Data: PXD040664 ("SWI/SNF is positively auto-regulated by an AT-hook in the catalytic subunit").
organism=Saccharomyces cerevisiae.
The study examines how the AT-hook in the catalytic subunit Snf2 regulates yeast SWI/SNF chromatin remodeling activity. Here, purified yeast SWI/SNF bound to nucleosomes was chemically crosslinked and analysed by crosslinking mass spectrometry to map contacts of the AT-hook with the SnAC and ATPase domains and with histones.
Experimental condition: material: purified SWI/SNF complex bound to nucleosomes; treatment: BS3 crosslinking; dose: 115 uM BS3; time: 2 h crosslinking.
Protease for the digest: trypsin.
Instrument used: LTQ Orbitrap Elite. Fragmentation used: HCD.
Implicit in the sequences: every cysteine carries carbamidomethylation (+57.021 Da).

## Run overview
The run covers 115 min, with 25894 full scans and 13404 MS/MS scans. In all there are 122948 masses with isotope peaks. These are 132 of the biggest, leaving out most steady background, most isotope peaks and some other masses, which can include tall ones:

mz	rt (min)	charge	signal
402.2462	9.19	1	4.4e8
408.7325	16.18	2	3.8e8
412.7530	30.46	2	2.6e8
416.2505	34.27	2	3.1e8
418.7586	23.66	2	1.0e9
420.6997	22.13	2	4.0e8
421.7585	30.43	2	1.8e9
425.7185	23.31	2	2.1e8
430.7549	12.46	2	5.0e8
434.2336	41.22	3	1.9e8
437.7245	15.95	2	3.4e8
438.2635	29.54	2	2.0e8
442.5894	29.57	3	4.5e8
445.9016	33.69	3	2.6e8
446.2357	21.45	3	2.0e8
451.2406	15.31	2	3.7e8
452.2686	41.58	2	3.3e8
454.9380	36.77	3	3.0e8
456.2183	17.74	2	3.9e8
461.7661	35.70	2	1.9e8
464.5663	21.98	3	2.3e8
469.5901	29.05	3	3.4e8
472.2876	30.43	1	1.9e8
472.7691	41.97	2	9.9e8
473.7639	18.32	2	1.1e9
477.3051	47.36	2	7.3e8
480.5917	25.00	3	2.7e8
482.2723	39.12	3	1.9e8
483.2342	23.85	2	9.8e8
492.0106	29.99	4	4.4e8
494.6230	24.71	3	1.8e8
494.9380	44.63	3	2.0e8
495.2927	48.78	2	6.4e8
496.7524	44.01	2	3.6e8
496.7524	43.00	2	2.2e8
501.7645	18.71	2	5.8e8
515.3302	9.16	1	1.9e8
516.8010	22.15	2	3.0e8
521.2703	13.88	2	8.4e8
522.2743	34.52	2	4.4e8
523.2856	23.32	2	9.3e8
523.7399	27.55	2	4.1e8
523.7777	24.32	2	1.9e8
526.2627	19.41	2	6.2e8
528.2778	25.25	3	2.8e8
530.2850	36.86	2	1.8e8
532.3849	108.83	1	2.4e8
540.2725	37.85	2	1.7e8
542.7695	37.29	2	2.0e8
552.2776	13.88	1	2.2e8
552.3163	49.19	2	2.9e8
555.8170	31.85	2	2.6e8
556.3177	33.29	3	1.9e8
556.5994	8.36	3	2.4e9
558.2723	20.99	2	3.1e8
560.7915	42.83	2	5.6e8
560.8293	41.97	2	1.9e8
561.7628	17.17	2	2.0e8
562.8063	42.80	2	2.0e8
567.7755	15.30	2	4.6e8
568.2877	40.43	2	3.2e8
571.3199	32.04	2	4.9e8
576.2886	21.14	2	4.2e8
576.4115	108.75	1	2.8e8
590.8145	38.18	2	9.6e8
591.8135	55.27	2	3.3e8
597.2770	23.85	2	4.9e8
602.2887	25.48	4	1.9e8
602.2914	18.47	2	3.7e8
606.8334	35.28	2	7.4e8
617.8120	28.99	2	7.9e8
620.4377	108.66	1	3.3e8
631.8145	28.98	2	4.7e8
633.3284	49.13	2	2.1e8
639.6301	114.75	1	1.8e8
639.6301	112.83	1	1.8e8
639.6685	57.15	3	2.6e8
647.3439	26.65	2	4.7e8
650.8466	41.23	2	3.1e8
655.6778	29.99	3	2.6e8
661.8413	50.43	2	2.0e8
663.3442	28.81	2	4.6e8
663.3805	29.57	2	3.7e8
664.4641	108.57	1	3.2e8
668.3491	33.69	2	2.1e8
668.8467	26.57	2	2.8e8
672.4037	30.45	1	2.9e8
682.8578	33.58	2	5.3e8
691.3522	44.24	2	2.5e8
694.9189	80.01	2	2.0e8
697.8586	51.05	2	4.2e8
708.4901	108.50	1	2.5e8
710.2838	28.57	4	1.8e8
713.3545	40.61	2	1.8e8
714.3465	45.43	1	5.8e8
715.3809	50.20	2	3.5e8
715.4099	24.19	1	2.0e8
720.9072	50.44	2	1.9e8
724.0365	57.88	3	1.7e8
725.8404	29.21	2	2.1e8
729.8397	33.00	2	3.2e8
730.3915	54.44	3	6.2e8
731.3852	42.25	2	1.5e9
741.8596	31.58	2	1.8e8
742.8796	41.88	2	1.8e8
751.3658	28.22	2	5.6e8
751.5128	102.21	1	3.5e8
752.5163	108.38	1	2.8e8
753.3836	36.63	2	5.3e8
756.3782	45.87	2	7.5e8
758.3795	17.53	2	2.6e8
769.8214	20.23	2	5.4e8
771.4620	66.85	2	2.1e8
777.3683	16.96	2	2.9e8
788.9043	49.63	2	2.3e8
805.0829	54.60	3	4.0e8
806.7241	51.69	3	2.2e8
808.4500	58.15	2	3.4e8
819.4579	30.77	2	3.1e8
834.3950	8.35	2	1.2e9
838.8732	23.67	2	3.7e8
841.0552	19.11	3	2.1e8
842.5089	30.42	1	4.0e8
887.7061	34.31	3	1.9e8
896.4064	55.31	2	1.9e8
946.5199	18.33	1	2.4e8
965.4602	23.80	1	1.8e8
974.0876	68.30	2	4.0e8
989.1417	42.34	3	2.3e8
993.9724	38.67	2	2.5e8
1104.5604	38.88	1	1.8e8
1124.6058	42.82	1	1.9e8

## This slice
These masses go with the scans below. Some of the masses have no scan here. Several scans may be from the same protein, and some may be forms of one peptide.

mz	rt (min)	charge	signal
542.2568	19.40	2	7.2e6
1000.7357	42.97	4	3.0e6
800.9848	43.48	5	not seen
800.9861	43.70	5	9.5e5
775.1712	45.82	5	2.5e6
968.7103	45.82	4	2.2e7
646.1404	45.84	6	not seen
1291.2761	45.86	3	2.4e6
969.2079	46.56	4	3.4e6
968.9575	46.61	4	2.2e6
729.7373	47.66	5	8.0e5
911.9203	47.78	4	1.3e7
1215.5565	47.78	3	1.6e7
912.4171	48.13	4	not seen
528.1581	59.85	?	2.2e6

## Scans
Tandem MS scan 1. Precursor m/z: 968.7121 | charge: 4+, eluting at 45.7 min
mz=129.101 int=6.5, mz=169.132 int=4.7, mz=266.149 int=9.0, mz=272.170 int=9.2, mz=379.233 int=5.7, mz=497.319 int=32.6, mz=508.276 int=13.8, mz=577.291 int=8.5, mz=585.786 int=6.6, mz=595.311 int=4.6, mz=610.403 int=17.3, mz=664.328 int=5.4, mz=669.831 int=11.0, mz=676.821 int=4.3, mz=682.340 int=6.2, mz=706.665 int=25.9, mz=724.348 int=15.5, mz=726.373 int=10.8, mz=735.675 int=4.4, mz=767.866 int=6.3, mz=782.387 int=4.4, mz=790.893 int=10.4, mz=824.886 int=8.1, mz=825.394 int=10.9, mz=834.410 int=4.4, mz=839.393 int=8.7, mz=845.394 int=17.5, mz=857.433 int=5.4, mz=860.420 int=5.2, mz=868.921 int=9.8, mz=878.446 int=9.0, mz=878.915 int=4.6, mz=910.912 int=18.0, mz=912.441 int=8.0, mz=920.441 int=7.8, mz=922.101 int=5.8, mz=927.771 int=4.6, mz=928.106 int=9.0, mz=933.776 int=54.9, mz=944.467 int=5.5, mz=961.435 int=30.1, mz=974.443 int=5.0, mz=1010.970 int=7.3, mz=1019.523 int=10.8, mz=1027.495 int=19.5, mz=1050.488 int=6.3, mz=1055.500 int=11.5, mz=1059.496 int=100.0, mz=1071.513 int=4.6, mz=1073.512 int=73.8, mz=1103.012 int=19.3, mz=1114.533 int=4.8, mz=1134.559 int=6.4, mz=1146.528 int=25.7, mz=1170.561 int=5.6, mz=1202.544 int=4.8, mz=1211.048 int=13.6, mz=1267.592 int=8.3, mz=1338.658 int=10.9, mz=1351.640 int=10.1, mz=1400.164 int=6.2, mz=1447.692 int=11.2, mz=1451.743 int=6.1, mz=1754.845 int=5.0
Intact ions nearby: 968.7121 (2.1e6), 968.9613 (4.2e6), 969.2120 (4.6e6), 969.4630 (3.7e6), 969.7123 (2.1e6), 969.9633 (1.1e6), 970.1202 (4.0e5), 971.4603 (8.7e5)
Fragment assignments: y2 272.170, y4 497.319, y5 610.403, y9 1134.559, y12 1447.692, y12^2 724.348, y13^2 767.866, y14^2 824.886, y16^2 910.912, y17^2 961.435, y18^2 1010.970, y19^2 1059.496, y19^3 706.665, y20^2 1103.012, y20^3 735.675, y21^2 1146.528, y22^2 1211.048, y23^3 845.394, y25^2 1351.640, y26^2 1400.164, y26^3 933.776, b8 857.433, b9 944.467, b10 1073.512, b11 1170.561, b11^2 585.786, b13 1338.658, b13^2 669.831, b14 1451.743, b14^2 726.373, b15^2 790.893, b16^2 834.410, b17 1754.845, y16-64^2 878.915, y19-64^2 1027.495, y19-18^2 1050.488, y21-64^2 1114.533, y22-17^2 1202.544, b10-18 1055.500, b15-17^2 782.387, b17-18^2 868.921, int(PPA) 266.149, int(PPAL) 379.233, int(PPALE) 508.276, int(PPALES) 595.311, y14^2 13C 825.394
Sequence: VKLEGSENSEPPALESSPVTGDNSPSEDFM(+15.99)DIPKPR
Match confidence: confident

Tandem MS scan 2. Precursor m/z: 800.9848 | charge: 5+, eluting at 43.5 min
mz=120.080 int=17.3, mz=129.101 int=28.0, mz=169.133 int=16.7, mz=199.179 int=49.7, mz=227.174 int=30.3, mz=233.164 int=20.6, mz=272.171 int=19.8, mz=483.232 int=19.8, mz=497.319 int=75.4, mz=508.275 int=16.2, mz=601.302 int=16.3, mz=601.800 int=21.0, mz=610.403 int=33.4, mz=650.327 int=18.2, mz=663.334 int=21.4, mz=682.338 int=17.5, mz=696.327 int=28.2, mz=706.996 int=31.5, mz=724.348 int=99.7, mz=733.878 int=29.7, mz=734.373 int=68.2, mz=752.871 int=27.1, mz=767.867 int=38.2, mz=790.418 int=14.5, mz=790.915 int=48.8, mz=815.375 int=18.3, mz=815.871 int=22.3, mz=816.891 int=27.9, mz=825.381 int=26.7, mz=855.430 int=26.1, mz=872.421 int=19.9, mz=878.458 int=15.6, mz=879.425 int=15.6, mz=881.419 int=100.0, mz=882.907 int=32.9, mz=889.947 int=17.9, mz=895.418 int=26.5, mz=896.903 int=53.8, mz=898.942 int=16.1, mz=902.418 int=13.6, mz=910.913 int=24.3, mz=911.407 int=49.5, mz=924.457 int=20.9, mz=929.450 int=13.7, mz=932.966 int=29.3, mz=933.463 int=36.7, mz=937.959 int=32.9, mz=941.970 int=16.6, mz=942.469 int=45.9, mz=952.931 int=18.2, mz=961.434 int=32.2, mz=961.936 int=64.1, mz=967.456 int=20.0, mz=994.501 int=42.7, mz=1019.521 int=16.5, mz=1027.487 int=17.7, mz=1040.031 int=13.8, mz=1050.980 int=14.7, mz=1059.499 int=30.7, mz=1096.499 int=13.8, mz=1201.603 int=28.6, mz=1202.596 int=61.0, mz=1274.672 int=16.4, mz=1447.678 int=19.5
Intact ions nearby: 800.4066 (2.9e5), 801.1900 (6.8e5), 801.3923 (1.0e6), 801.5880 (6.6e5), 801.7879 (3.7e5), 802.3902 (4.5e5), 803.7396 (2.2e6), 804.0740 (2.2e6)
Compared with scan 1, the neutral mass is about 129.07 Da heavier. Shared peaks include scan 1's y4, y5, y12, y12^2, y13^2, y16^2, y17^2 and y19^2. Moved by the same mass, divided by the ion's charge: scan 1's b10 to 1202.596 (b11 here), b11^2 to 650.327 (b12^2 here), b13^2 to 734.373 (b14^2 here), b14^2 to 790.915 (b15^2 here), b15^2 to 855.430 (b16^2 here).
Fragment assignments: y2 272.171, y4 497.319, y5 610.403, y8 1019.521, y12 1447.678, y12^2 724.348, y12^3 483.232, y13^2 767.867, y16^2 910.913, y17^2 961.434, y19^2 1059.499, b11 1202.596, b11^2 601.800, b12^2 650.327, b14^2 734.373, b15^2 790.915, b16^2 855.430, b17^2 898.942, b18^2 942.469, y14-18^2 815.871, y17-17^2 952.931, y19-17^2 1050.980, b17-18^2 889.947, b18-18^2 933.463, int(PPALE) 508.275, imm F 120.080, y16^2 13C 911.407, y17^2 13C 961.936
Sequence: KVKLEGSEN(+0.98)SEPPALESSPVTGDNSPSEDFM(+15.99)DIPKPR
Match confidence: leaning

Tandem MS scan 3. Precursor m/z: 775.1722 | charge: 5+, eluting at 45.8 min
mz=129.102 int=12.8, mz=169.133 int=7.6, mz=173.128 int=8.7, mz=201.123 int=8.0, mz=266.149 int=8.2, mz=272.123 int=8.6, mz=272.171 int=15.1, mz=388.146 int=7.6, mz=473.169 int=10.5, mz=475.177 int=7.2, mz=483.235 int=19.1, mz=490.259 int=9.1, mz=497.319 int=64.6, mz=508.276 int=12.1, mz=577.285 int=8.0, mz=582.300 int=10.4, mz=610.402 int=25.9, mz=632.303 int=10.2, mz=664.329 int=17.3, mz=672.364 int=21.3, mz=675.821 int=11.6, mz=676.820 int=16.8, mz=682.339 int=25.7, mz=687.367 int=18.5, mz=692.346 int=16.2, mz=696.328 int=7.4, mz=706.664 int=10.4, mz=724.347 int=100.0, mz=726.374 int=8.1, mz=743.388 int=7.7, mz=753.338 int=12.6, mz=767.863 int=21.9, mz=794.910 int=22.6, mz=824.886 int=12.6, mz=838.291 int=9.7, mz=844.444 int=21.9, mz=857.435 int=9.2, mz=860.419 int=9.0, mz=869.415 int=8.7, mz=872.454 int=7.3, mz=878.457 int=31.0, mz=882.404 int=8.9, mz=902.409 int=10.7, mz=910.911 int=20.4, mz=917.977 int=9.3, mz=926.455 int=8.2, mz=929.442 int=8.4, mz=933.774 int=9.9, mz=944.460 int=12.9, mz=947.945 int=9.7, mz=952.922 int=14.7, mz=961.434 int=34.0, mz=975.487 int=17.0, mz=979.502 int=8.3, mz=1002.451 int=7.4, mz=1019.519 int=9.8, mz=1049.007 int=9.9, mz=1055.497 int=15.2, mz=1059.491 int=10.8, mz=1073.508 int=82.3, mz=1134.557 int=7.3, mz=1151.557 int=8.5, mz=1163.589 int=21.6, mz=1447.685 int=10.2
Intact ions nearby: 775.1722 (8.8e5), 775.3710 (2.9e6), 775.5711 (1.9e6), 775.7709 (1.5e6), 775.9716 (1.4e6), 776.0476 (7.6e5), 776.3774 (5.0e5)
The same neutral mass as scan 1, at another charge and at about the same time. Shared peaks include scan 1's y12^2, y13^2, y14^2, y16^2, y17^2, y19^2, y19^3 and y26^3.
Fragment assignments: y2 272.171, y4 497.319, y5 610.402, y9 1134.557, y10^2 632.303, y11^2 675.821, y12 1447.685, y12^2 724.347, y12^3 483.235, y13^2 767.863, y14^2 824.886, y15^2 882.404, y16^2 910.911, y17^2 961.434, y19^2 1059.491, y19^3 706.664, y26^3 933.774, b7 743.388, b8 857.435, b9 944.460, b10 1073.508, b14^2 726.374, b18^2 926.455, y12-64^2 692.346, y17-17^2 952.922, y18-17^2 1002.451, b10-18 1055.497, b17-17^2 869.415, int(VT-28) 173.128, int(VT) 201.123, int(PPA) 266.149, int(SSP) 272.123, int(GSEN) 388.146, int(PPALE) 508.276
Sequence: VKLEGSENSEPPALESSPVTGDNSPSEDFM(+15.99)DIPKPR
Match confidence: confident

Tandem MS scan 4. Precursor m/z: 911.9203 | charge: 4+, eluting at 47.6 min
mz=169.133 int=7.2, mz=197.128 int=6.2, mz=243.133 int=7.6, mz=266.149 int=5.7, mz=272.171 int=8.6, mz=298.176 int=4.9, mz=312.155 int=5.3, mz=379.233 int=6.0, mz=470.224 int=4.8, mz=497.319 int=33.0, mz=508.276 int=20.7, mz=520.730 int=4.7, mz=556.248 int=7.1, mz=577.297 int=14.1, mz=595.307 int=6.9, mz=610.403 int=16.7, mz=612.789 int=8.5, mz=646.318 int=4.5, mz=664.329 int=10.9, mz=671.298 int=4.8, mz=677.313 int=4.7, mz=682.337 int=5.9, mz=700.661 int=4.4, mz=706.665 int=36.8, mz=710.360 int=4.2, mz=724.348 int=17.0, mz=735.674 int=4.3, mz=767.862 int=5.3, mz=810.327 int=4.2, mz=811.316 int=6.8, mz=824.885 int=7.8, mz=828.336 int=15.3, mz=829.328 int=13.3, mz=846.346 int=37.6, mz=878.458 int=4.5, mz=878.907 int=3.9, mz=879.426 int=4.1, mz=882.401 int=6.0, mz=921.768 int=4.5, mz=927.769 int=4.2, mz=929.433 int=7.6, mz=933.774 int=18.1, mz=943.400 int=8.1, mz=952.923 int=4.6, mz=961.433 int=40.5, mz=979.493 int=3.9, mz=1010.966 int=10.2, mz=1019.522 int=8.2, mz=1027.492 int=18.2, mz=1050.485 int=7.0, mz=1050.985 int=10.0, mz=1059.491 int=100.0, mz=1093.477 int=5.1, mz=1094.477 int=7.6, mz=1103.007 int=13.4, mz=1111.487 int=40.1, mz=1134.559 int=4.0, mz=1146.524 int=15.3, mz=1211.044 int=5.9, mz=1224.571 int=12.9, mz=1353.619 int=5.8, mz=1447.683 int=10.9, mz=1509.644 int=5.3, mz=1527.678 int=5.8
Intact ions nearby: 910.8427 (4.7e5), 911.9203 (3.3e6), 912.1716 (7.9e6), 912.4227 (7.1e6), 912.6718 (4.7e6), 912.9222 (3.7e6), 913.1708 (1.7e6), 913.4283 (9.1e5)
Compared with scan 1, this peptide measures about 227.17 Da lighter. Shared peaks include scan 1's y18^2, y19^2, y19^3, y20^2, y20^3, y21^2, y22^2 and y26^3. Moved by the same mass: that scan's b10 to 846.346 (b8 here), b11 to 943.400 (b9 here), b13 to 1111.487 (b11 here), b14 to 1224.571 (b12 here), b17 to 1527.678 (b15 here).
Fragment assignments: y2 272.171, y4 497.319, y5 610.403, y9 1134.559, y12 1447.683, y12^2 724.348, y13^2 767.862, y14^2 824.885, y15^2 882.401, y17^2 961.433, y18^2 1010.966, y19^2 1059.491, y19^3 706.665, y20^2 1103.007, y20^3 735.674, y21^2 1146.524, y22^2 1211.044, y26^3 933.774, b2 243.133, b8 846.346, b9 943.400, b11 1111.487, b12 1224.571, b13 1353.619, b15 1527.678, y17-64^2 929.433, y17-17^2 952.923, y19-64^2 1027.492, y19-18^2 1050.485, y19-17^2 1050.985, b8-18 828.336, b11-18 1093.477, int(PV-28) 169.133, int(PV) 197.128, int(PPA) 266.149, int(PVT) 298.176, int(PPAL) 379.233, int(PVTGD) 470.224, int(PPALE) 508.276, int(PPALES) 595.307
Sequence: LEGSENSEPPALESSPVTGDNSPSEDFM(+15.99)DIPKPR
Match confidence: confident

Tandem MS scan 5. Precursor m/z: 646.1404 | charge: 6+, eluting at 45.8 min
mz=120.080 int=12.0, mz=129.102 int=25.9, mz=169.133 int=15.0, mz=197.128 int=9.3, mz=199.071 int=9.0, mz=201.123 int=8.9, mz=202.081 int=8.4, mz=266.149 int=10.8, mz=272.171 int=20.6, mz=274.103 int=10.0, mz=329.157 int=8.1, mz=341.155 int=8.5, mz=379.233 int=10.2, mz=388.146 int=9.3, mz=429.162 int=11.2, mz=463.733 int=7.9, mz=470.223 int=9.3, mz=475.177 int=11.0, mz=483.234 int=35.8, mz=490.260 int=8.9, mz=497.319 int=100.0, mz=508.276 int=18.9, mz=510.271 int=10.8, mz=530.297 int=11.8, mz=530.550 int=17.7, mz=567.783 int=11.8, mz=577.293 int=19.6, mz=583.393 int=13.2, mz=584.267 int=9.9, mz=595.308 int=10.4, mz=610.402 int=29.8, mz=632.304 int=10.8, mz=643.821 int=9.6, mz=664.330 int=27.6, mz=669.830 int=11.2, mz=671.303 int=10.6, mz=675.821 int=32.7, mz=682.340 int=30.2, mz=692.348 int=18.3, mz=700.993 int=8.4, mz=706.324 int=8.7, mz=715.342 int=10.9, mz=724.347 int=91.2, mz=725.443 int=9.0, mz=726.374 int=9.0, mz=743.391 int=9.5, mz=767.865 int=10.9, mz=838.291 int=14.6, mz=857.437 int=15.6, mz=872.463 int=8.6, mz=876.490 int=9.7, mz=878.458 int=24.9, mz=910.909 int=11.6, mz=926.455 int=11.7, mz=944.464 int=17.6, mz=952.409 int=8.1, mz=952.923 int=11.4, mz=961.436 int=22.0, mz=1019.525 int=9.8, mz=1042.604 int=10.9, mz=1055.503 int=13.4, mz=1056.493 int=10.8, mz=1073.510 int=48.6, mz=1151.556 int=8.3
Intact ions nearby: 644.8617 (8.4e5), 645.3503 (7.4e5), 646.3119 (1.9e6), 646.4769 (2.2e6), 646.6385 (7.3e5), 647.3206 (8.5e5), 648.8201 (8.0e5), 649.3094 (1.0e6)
Same neutral mass as scan 1, at another charge and at about the same time. Recurring here: that scan's b14^2, y2, y4, y5, y12^2, y13^2, y16^2 and y17^2.
Fragment assignments: y2 272.171, y4 497.319, y5 610.402, y7 872.463, y8 1019.525, y8^2 510.271, y9^2 567.783, y10^2 632.304, y11^2 675.821, y12^2 724.347, y12^3 483.234, y13^2 767.865, y16^2 910.909, y17^2 961.436, b7 743.391, b8 857.437, b9 944.464, b10 1073.510, b13^2 669.830, b14^2 726.374, b18^2 926.455, y11-64^2 643.821, y12-64^2 692.348, y12-18^2 715.342, y17-17^2 952.923, b9-18^2 463.733, b10-18 1055.503, b10-17 1056.493, int(PV-28) 169.133, int(PV) 197.128, int(VT) 201.123, int(NS) 202.081, int(PPA) 266.149, int(EGS) 274.103, int(PPAL) 379.233, int(GSEN) 388.146, int(PSED) 429.162, int(PVTGD) 470.223, int(PPALE) 508.276, int(PVTGDN) 584.267, int(PPALES) 595.308, imm F 120.080
Sequence: VKLEGSENSEPPALESSPVTGDNSPSEDFM(+15.99)DIPKPR
Match confidence: confident

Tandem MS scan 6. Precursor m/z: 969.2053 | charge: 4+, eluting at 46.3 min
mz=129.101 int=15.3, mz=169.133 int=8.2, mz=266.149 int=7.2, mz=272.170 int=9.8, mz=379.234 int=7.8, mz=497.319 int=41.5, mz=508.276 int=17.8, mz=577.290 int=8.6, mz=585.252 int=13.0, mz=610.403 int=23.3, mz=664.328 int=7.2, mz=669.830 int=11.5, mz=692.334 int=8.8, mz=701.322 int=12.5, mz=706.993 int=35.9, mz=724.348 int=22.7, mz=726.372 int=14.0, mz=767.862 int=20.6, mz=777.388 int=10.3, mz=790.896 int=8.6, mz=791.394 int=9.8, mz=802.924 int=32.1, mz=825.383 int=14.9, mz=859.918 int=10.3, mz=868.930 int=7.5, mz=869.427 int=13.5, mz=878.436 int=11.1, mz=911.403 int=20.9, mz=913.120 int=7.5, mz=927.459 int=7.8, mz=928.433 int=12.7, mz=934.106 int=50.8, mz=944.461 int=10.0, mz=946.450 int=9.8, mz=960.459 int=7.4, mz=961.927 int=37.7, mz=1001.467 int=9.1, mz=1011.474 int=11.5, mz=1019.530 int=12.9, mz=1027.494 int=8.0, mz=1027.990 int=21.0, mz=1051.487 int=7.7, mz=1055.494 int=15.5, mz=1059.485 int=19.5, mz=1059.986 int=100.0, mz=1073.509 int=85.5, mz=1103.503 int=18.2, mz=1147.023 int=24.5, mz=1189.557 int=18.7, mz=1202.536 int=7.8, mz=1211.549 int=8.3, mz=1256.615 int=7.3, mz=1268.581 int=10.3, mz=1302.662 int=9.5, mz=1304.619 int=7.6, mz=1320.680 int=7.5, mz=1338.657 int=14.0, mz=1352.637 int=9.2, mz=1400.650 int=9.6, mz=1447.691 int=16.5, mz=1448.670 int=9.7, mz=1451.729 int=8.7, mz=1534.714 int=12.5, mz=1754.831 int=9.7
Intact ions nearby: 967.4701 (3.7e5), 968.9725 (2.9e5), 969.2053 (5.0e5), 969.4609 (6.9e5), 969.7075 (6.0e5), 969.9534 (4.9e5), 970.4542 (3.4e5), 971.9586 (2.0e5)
Fragment assignments: y2 272.170, y4 497.319, y5 610.403, y8 1019.530, y12 1447.691, y12^2 724.348, y13 1534.714, y13^2 767.862, y14^2 825.383, y16^2 911.403, y17^2 961.927, y19^2 1059.986, y19^3 706.993, y20^2 1103.503, y21^2 1147.023, y22^2 1211.549, y26^2 1400.650, y26^3 934.106, b9 944.461, b10 1073.509, b13 1338.657, b13^2 669.830, b14 1451.729, b14^2 726.372, b15^2 790.896, b17 1754.831, y19-64^2 1027.990, y19-17^2 1051.487, y22-18^2 1202.536, b10-18 1055.494, b17-18^2 868.930, int(PPA) 266.149, int(PPAL) 379.234, int(PPALE) 508.276, int(PVTGDN(+0.98)) 585.252, b15^2 13C 791.394, b17-18^2 13C 869.427
Sequence: VKLEGSENSEPPALESSPVTGDN(+0.98)SPSEDFM(+15.99)DIPKPR with an M+1 precursor
Match confidence: fairly confident

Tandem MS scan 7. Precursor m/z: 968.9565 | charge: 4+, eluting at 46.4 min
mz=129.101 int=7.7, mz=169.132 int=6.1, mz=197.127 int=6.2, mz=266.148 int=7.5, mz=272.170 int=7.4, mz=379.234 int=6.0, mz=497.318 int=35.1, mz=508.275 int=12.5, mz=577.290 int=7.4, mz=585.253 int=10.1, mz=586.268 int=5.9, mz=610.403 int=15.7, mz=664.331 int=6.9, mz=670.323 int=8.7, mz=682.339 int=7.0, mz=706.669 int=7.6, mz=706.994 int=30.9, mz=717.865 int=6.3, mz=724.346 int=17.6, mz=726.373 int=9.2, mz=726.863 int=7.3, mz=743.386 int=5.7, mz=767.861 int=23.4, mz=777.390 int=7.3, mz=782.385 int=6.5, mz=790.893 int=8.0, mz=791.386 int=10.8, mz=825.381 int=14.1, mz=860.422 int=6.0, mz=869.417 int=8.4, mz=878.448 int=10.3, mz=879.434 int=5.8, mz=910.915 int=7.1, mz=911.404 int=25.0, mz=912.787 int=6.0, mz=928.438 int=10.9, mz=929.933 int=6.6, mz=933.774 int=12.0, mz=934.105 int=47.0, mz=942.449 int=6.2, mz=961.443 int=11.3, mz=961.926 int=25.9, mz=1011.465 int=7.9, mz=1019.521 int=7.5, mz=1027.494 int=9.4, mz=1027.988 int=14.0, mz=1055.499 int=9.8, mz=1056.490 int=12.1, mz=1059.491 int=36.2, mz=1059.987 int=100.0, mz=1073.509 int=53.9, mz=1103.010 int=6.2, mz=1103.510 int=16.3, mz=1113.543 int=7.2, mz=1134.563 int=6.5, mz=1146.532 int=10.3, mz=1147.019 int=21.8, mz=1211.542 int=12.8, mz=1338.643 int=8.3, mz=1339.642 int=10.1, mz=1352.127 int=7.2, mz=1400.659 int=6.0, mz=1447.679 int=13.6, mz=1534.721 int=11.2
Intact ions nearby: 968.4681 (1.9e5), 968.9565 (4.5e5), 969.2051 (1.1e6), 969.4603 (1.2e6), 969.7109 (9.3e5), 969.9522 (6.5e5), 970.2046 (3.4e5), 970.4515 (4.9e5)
Against scan 3, the neutral mass is about 0.97 Da heavier. The peaks in common include that scan's b14^2, y2, y4, y5, y9, y12, y12^2 and y13^2. Moved by the same mass, divided by the ion's charge: scan 3's y14^2 to 825.381, y16^2 to 911.404, y17^2 to 961.926, y19^2 to 1059.987, y19^3 to 706.994.
Fragment assignments: y2 272.170, y4 497.318, y5 610.403, y8 1019.521, y9 1134.563, y12 1447.679, y12^2 724.346, y13 1534.721, y13^2 767.861, y14^2 825.381, y16^2 911.404, y17^2 961.926, y18^2 1011.465, y19^2 1059.987, y19^3 706.994, y20^2 1103.510, y21^2 1147.019, y22^2 1211.542, y24^3 869.417, y25^2 1352.127, y26^2 1400.659, y26^3 934.105, b7 743.386, b10 1073.509, b13 1338.643, b14^2 726.373, b15^2 790.893, y17-64^2 929.933, y19-64^2 1027.988, b10-18 1055.499, b10-17 1056.490, b14-17^2 717.865, b15-17^2 782.385, int(PV-28) 169.132, int(PV) 197.127, int(PPA) 266.148, int(PPAL) 379.234, int(PPALE) 508.275, int(PVTGDN(+0.98)) 585.253, b13 13C 1339.642
Sequence: VKLEGSENSEPPALESSPVTGDN(+0.98)SPSEDFM(+15.99)DIPKPR
Match confidence: confident

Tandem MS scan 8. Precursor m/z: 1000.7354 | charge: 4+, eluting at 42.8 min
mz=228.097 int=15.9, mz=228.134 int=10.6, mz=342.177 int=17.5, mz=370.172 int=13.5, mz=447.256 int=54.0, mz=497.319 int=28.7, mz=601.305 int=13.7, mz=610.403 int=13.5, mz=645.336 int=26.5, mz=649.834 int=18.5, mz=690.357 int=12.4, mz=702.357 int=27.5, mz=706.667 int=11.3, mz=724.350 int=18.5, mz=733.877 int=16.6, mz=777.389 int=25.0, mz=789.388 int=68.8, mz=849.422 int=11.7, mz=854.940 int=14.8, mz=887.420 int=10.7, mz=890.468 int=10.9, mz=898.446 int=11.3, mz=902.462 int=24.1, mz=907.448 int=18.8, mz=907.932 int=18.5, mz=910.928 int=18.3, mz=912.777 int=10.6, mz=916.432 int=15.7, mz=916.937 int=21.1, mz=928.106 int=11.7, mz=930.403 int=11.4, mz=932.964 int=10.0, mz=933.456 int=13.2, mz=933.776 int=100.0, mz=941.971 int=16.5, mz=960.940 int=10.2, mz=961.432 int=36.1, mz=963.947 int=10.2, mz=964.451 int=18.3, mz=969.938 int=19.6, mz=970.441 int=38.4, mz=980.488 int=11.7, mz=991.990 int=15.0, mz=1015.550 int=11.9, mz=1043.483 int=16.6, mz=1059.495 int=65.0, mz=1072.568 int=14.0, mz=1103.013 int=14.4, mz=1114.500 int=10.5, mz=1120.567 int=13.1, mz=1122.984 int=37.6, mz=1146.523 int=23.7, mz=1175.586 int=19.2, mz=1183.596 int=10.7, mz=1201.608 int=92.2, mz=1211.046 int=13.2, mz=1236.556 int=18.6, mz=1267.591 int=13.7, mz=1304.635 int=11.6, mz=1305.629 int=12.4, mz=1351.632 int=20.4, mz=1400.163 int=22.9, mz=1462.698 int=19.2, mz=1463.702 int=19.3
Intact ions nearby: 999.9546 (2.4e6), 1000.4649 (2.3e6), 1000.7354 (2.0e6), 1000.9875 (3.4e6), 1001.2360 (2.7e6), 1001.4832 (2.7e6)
Compared with scan 3, the neutral mass is about 128.09 Da heavier. Shared peaks include scan 3's y4, y5, y12^2, y17^2, y19^2, y19^3 and y26^3. Moved by the same mass: that scan's b9 to 1072.568 (b10 here), b10 to 1201.608 (b11 here).
Fragment assignments: y4 497.319, y5 610.403, y12^2 724.350, y17^2 961.432, y19^2 1059.495, y19^3 706.667, y20^2 1103.013, y21^2 1146.523, y22^2 1211.046, y23^2 1267.591, y25^2 1351.632, y26^2 1400.163, y26^3 933.776, b10 1072.568, b11 1201.608, b11^2 601.305, b12^2 649.834, b14^2 733.877, b16^2 854.940, b17^2 898.446, b18^2 941.971, b30^3 1043.483, b11-18 1183.596, b18-18^2 932.964, b18-17^2 933.456
Sequence: KVKLEGSENSEPPALESSPVTGDNSPSEDFM(+15.99)DIPKPR
Match confidence: fairly confident

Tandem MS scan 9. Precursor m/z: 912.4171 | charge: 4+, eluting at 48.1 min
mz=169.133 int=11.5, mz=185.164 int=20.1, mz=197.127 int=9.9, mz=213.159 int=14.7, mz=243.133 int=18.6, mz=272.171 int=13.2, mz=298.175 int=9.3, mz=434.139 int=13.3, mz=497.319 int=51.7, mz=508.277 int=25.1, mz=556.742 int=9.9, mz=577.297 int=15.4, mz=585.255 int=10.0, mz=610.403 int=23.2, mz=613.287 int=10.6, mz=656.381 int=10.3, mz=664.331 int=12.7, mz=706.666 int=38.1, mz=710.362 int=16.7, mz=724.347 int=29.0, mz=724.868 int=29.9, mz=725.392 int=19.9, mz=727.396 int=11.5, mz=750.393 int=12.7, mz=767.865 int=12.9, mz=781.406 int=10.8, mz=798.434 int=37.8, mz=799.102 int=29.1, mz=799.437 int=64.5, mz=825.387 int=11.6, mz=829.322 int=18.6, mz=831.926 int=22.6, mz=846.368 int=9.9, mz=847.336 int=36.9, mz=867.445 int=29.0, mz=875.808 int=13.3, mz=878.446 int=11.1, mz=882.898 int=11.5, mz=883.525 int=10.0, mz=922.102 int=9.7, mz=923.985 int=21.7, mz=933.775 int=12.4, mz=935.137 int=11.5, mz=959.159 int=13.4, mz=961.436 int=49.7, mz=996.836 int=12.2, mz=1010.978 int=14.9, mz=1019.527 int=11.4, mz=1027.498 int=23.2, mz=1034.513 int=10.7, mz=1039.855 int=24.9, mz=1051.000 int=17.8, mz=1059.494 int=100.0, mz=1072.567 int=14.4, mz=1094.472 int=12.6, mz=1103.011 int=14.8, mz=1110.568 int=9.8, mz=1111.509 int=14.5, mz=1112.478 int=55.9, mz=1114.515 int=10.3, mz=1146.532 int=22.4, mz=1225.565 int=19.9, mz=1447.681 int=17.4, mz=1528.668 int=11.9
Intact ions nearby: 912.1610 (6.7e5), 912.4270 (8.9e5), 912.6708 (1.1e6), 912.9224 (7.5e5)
Fragment assignments: y2 272.171, y4 497.319, y5 610.403, y8 1019.527, y12 1447.681, y12^2 724.347, y13^2 767.865, y17^2 961.436, y18^2 1010.978, y19^2 1059.494, y19^3 706.666, y20^2 1103.011, y21^2 1146.532, y26^3 933.775, b2 243.133, b8 847.336, b11 1112.478, b12 1225.565, b15 1528.668, y19-64^2 1027.498, b8-18 829.322, b11-18 1094.472, int(PV-28) 169.133, int(PV) 197.127, int(PVT) 298.175, int(PPALE) 508.277
Sequence: LEGSEN(+0.98)SEPPALESSPVTGDNSPSEDFM(+15.99)DIPKPR with an M+1 precursor
Match confidence: fairly confident

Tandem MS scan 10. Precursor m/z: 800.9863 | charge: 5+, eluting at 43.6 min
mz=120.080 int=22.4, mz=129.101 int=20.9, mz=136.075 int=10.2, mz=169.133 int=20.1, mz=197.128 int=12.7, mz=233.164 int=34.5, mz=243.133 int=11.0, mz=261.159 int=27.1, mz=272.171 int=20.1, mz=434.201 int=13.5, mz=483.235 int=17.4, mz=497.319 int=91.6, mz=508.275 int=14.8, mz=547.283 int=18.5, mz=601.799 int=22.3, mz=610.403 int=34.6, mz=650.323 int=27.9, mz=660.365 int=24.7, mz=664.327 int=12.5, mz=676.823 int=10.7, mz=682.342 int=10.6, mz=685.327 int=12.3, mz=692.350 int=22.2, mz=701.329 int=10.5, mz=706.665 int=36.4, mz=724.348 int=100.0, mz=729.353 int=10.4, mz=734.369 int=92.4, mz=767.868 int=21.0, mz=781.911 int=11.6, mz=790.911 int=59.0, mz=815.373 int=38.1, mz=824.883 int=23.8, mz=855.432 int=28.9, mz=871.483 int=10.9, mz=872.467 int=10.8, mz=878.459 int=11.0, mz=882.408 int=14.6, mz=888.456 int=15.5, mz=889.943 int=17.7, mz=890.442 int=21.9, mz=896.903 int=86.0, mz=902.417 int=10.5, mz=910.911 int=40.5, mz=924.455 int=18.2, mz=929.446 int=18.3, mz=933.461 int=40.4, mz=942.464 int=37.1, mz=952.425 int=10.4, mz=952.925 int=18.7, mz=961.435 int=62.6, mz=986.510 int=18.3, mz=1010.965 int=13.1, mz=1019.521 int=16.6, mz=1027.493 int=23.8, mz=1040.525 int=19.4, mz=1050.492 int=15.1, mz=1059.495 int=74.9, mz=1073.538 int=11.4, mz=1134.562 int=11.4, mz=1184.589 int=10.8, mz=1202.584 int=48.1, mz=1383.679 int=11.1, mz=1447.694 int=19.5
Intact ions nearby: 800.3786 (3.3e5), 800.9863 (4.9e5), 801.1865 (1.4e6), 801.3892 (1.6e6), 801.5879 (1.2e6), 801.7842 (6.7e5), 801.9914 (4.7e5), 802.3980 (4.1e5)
Compared with scan 8, the neutral mass is about 0.98 Da heavier. The peaks in common include that scan's y4, y5, y12^2, y17^2, y19^2 and y19^3. Moved by the same mass, divided by the ion's charge: scan 8's b10 to 1073.538, b11 to 1202.584, b11^2 to 601.799, b12^2 to 650.323, b14^2 to 734.369.
Fragment assignments: y2 272.171, y4 497.319, y5 610.403, y7 872.467, y8 1019.521, y9 1134.562, y12 1447.694, y12^2 724.348, y12^3 483.235, y13^2 767.868, y14^2 824.883, y15^2 882.408, y16^2 910.911, y17^2 961.435, y18^2 1010.965, y19^2 1059.495, y19^3 706.665, b8 871.483, b9 986.510, b10 1073.538, b11 1202.584, b11^2 601.799, b12^2 650.323, b14^2 734.369, b15^2 790.911, b16^2 855.432, b18^2 942.464, b20^2 1040.525, y12-64^2 692.350, y17-18^2 952.425, y17-17^2 952.925, y19-64^2 1027.493, y19-18^2 1050.492, b11-18 1184.589, b15-18^2 781.911, b17-18^2 889.943, b17-17^2 890.442, b18-18^2 933.461, int(PV-28) 169.133, int(PV) 197.128, int(LE) 243.133, int(PPALE) 508.275, imm F 120.080
Sequence: KVKLEGSEN(+0.98)SEPPALESSPVTGDNSPSEDFM(+15.99)DIPKPR
Match confidence: fairly confident

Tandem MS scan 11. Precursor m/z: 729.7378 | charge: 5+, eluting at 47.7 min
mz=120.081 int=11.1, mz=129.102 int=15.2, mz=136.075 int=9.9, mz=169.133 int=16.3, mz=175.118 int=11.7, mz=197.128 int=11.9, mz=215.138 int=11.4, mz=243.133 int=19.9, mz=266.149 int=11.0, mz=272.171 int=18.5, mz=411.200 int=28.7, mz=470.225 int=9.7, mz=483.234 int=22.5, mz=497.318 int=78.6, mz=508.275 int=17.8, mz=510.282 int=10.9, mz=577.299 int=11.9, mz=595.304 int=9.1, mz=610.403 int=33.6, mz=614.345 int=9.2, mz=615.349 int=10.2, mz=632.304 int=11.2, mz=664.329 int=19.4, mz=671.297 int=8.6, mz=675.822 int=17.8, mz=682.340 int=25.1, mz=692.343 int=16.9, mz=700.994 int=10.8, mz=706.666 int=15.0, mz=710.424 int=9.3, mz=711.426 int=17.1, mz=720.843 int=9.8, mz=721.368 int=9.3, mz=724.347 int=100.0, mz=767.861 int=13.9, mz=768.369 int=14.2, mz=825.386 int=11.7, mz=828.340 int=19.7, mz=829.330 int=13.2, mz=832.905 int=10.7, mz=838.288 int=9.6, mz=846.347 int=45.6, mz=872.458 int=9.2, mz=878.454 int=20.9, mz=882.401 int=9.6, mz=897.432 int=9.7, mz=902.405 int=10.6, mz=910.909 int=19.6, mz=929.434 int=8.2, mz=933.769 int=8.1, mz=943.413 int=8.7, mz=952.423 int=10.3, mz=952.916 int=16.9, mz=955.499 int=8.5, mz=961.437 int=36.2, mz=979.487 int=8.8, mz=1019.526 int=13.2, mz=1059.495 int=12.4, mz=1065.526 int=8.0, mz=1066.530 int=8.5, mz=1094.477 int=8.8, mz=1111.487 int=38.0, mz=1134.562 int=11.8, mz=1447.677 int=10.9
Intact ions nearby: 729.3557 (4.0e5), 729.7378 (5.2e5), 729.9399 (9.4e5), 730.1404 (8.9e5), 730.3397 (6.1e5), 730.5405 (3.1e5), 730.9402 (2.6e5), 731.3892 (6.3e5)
The same neutral mass as scan 4, in a different charge state and at about the same time. Recurring here: that scan's y12, y12^2, y13^2, y15^2, y17^2, y19^2, y19^3 and y26^3.
Fragment assignments: y1 175.118, y2 272.171, y4 497.318, y5 610.403, y7 872.458, y8 1019.526, y9 1134.562, y10^2 632.304, y11^2 675.822, y12 1447.677, y12^2 724.347, y12^3 483.234, y13^2 767.861, y15^2 882.401, y16^2 910.909, y17^2 961.437, y19^2 1059.495, y19^3 706.666, y26^3 933.769, b2 243.133, b8 846.347, b11 1111.487, y12-64^2 692.343, y16-17^2 902.405, y17-64^2 929.434, y17-18^2 952.423, y17-17^2 952.916, b8-18 828.340, b8-17 829.330, a2 215.138, int(PV-28) 169.133, int(PV) 197.128, int(PPA) 266.149, int(PVTGD) 470.225, int(PPALE) 508.275, int(PPALES) 595.304, imm F 120.081, y13^2 13C 768.369
Sequence: LEGSENSEPPALESSPVTGDNSPSEDFM(+15.99)DIPKPR
Match confidence: confident

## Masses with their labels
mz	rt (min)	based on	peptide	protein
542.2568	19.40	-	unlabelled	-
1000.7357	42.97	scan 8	KVKLEGSENSEPPALESSPVTGDNSPSEDFM(+15.99)DIPKPR	SNF2
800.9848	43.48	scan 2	KVKLEGSEN(+0.98)SEPPALESSPVTGDNSPSEDFM(+15.99)DIPKPR (uncertain)	SNF2, if the peptide is right
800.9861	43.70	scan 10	KVKLEGSEN(+0.98)SEPPALESSPVTGDNSPSEDFM(+15.99)DIPKPR	SNF2
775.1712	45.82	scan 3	VKLEGSENSEPPALESSPVTGDNSPSEDFM(+15.99)DIPKPR	SNF2
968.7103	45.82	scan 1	VKLEGSENSEPPALESSPVTGDNSPSEDFM(+15.99)DIPKPR	SNF2
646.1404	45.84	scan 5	VKLEGSENSEPPALESSPVTGDNSPSEDFM(+15.99)DIPKPR	SNF2
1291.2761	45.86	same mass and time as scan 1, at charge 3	VKLEGSENSEPPALESSPVTGDNSPSEDFM(+15.99)DIPKPR	SNF2
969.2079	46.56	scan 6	VKLEGSENSEPPALESSPVTGDN(+0.98)SPSEDFM(+15.99)DIPKPR with an M+1 precursor	SNF2
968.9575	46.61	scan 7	VKLEGSENSEPPALESSPVTGDN(+0.98)SPSEDFM(+15.99)DIPKPR	SNF2
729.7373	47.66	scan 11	LEGSENSEPPALESSPVTGDNSPSEDFM(+15.99)DIPKPR	SNF2
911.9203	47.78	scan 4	LEGSENSEPPALESSPVTGDNSPSEDFM(+15.99)DIPKPR	SNF2
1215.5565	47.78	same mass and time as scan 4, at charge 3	LEGSENSEPPALESSPVTGDNSPSEDFM(+15.99)DIPKPR	SNF2
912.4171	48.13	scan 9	LEGSEN(+0.98)SEPPALESSPVTGDNSPSEDFM(+15.99)DIPKPR with an M+1 precursor	SNF2
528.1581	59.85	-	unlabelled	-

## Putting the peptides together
- Scans 1, 3, 4, 5, 6, 7, 8, 9, 10 and 11: 3 peptides of Transcription regulatory protein SNF2 (SNF2, P22082). These scans cover residues 1454-1490 of its 1703 residues. Scan 2 may belong here too.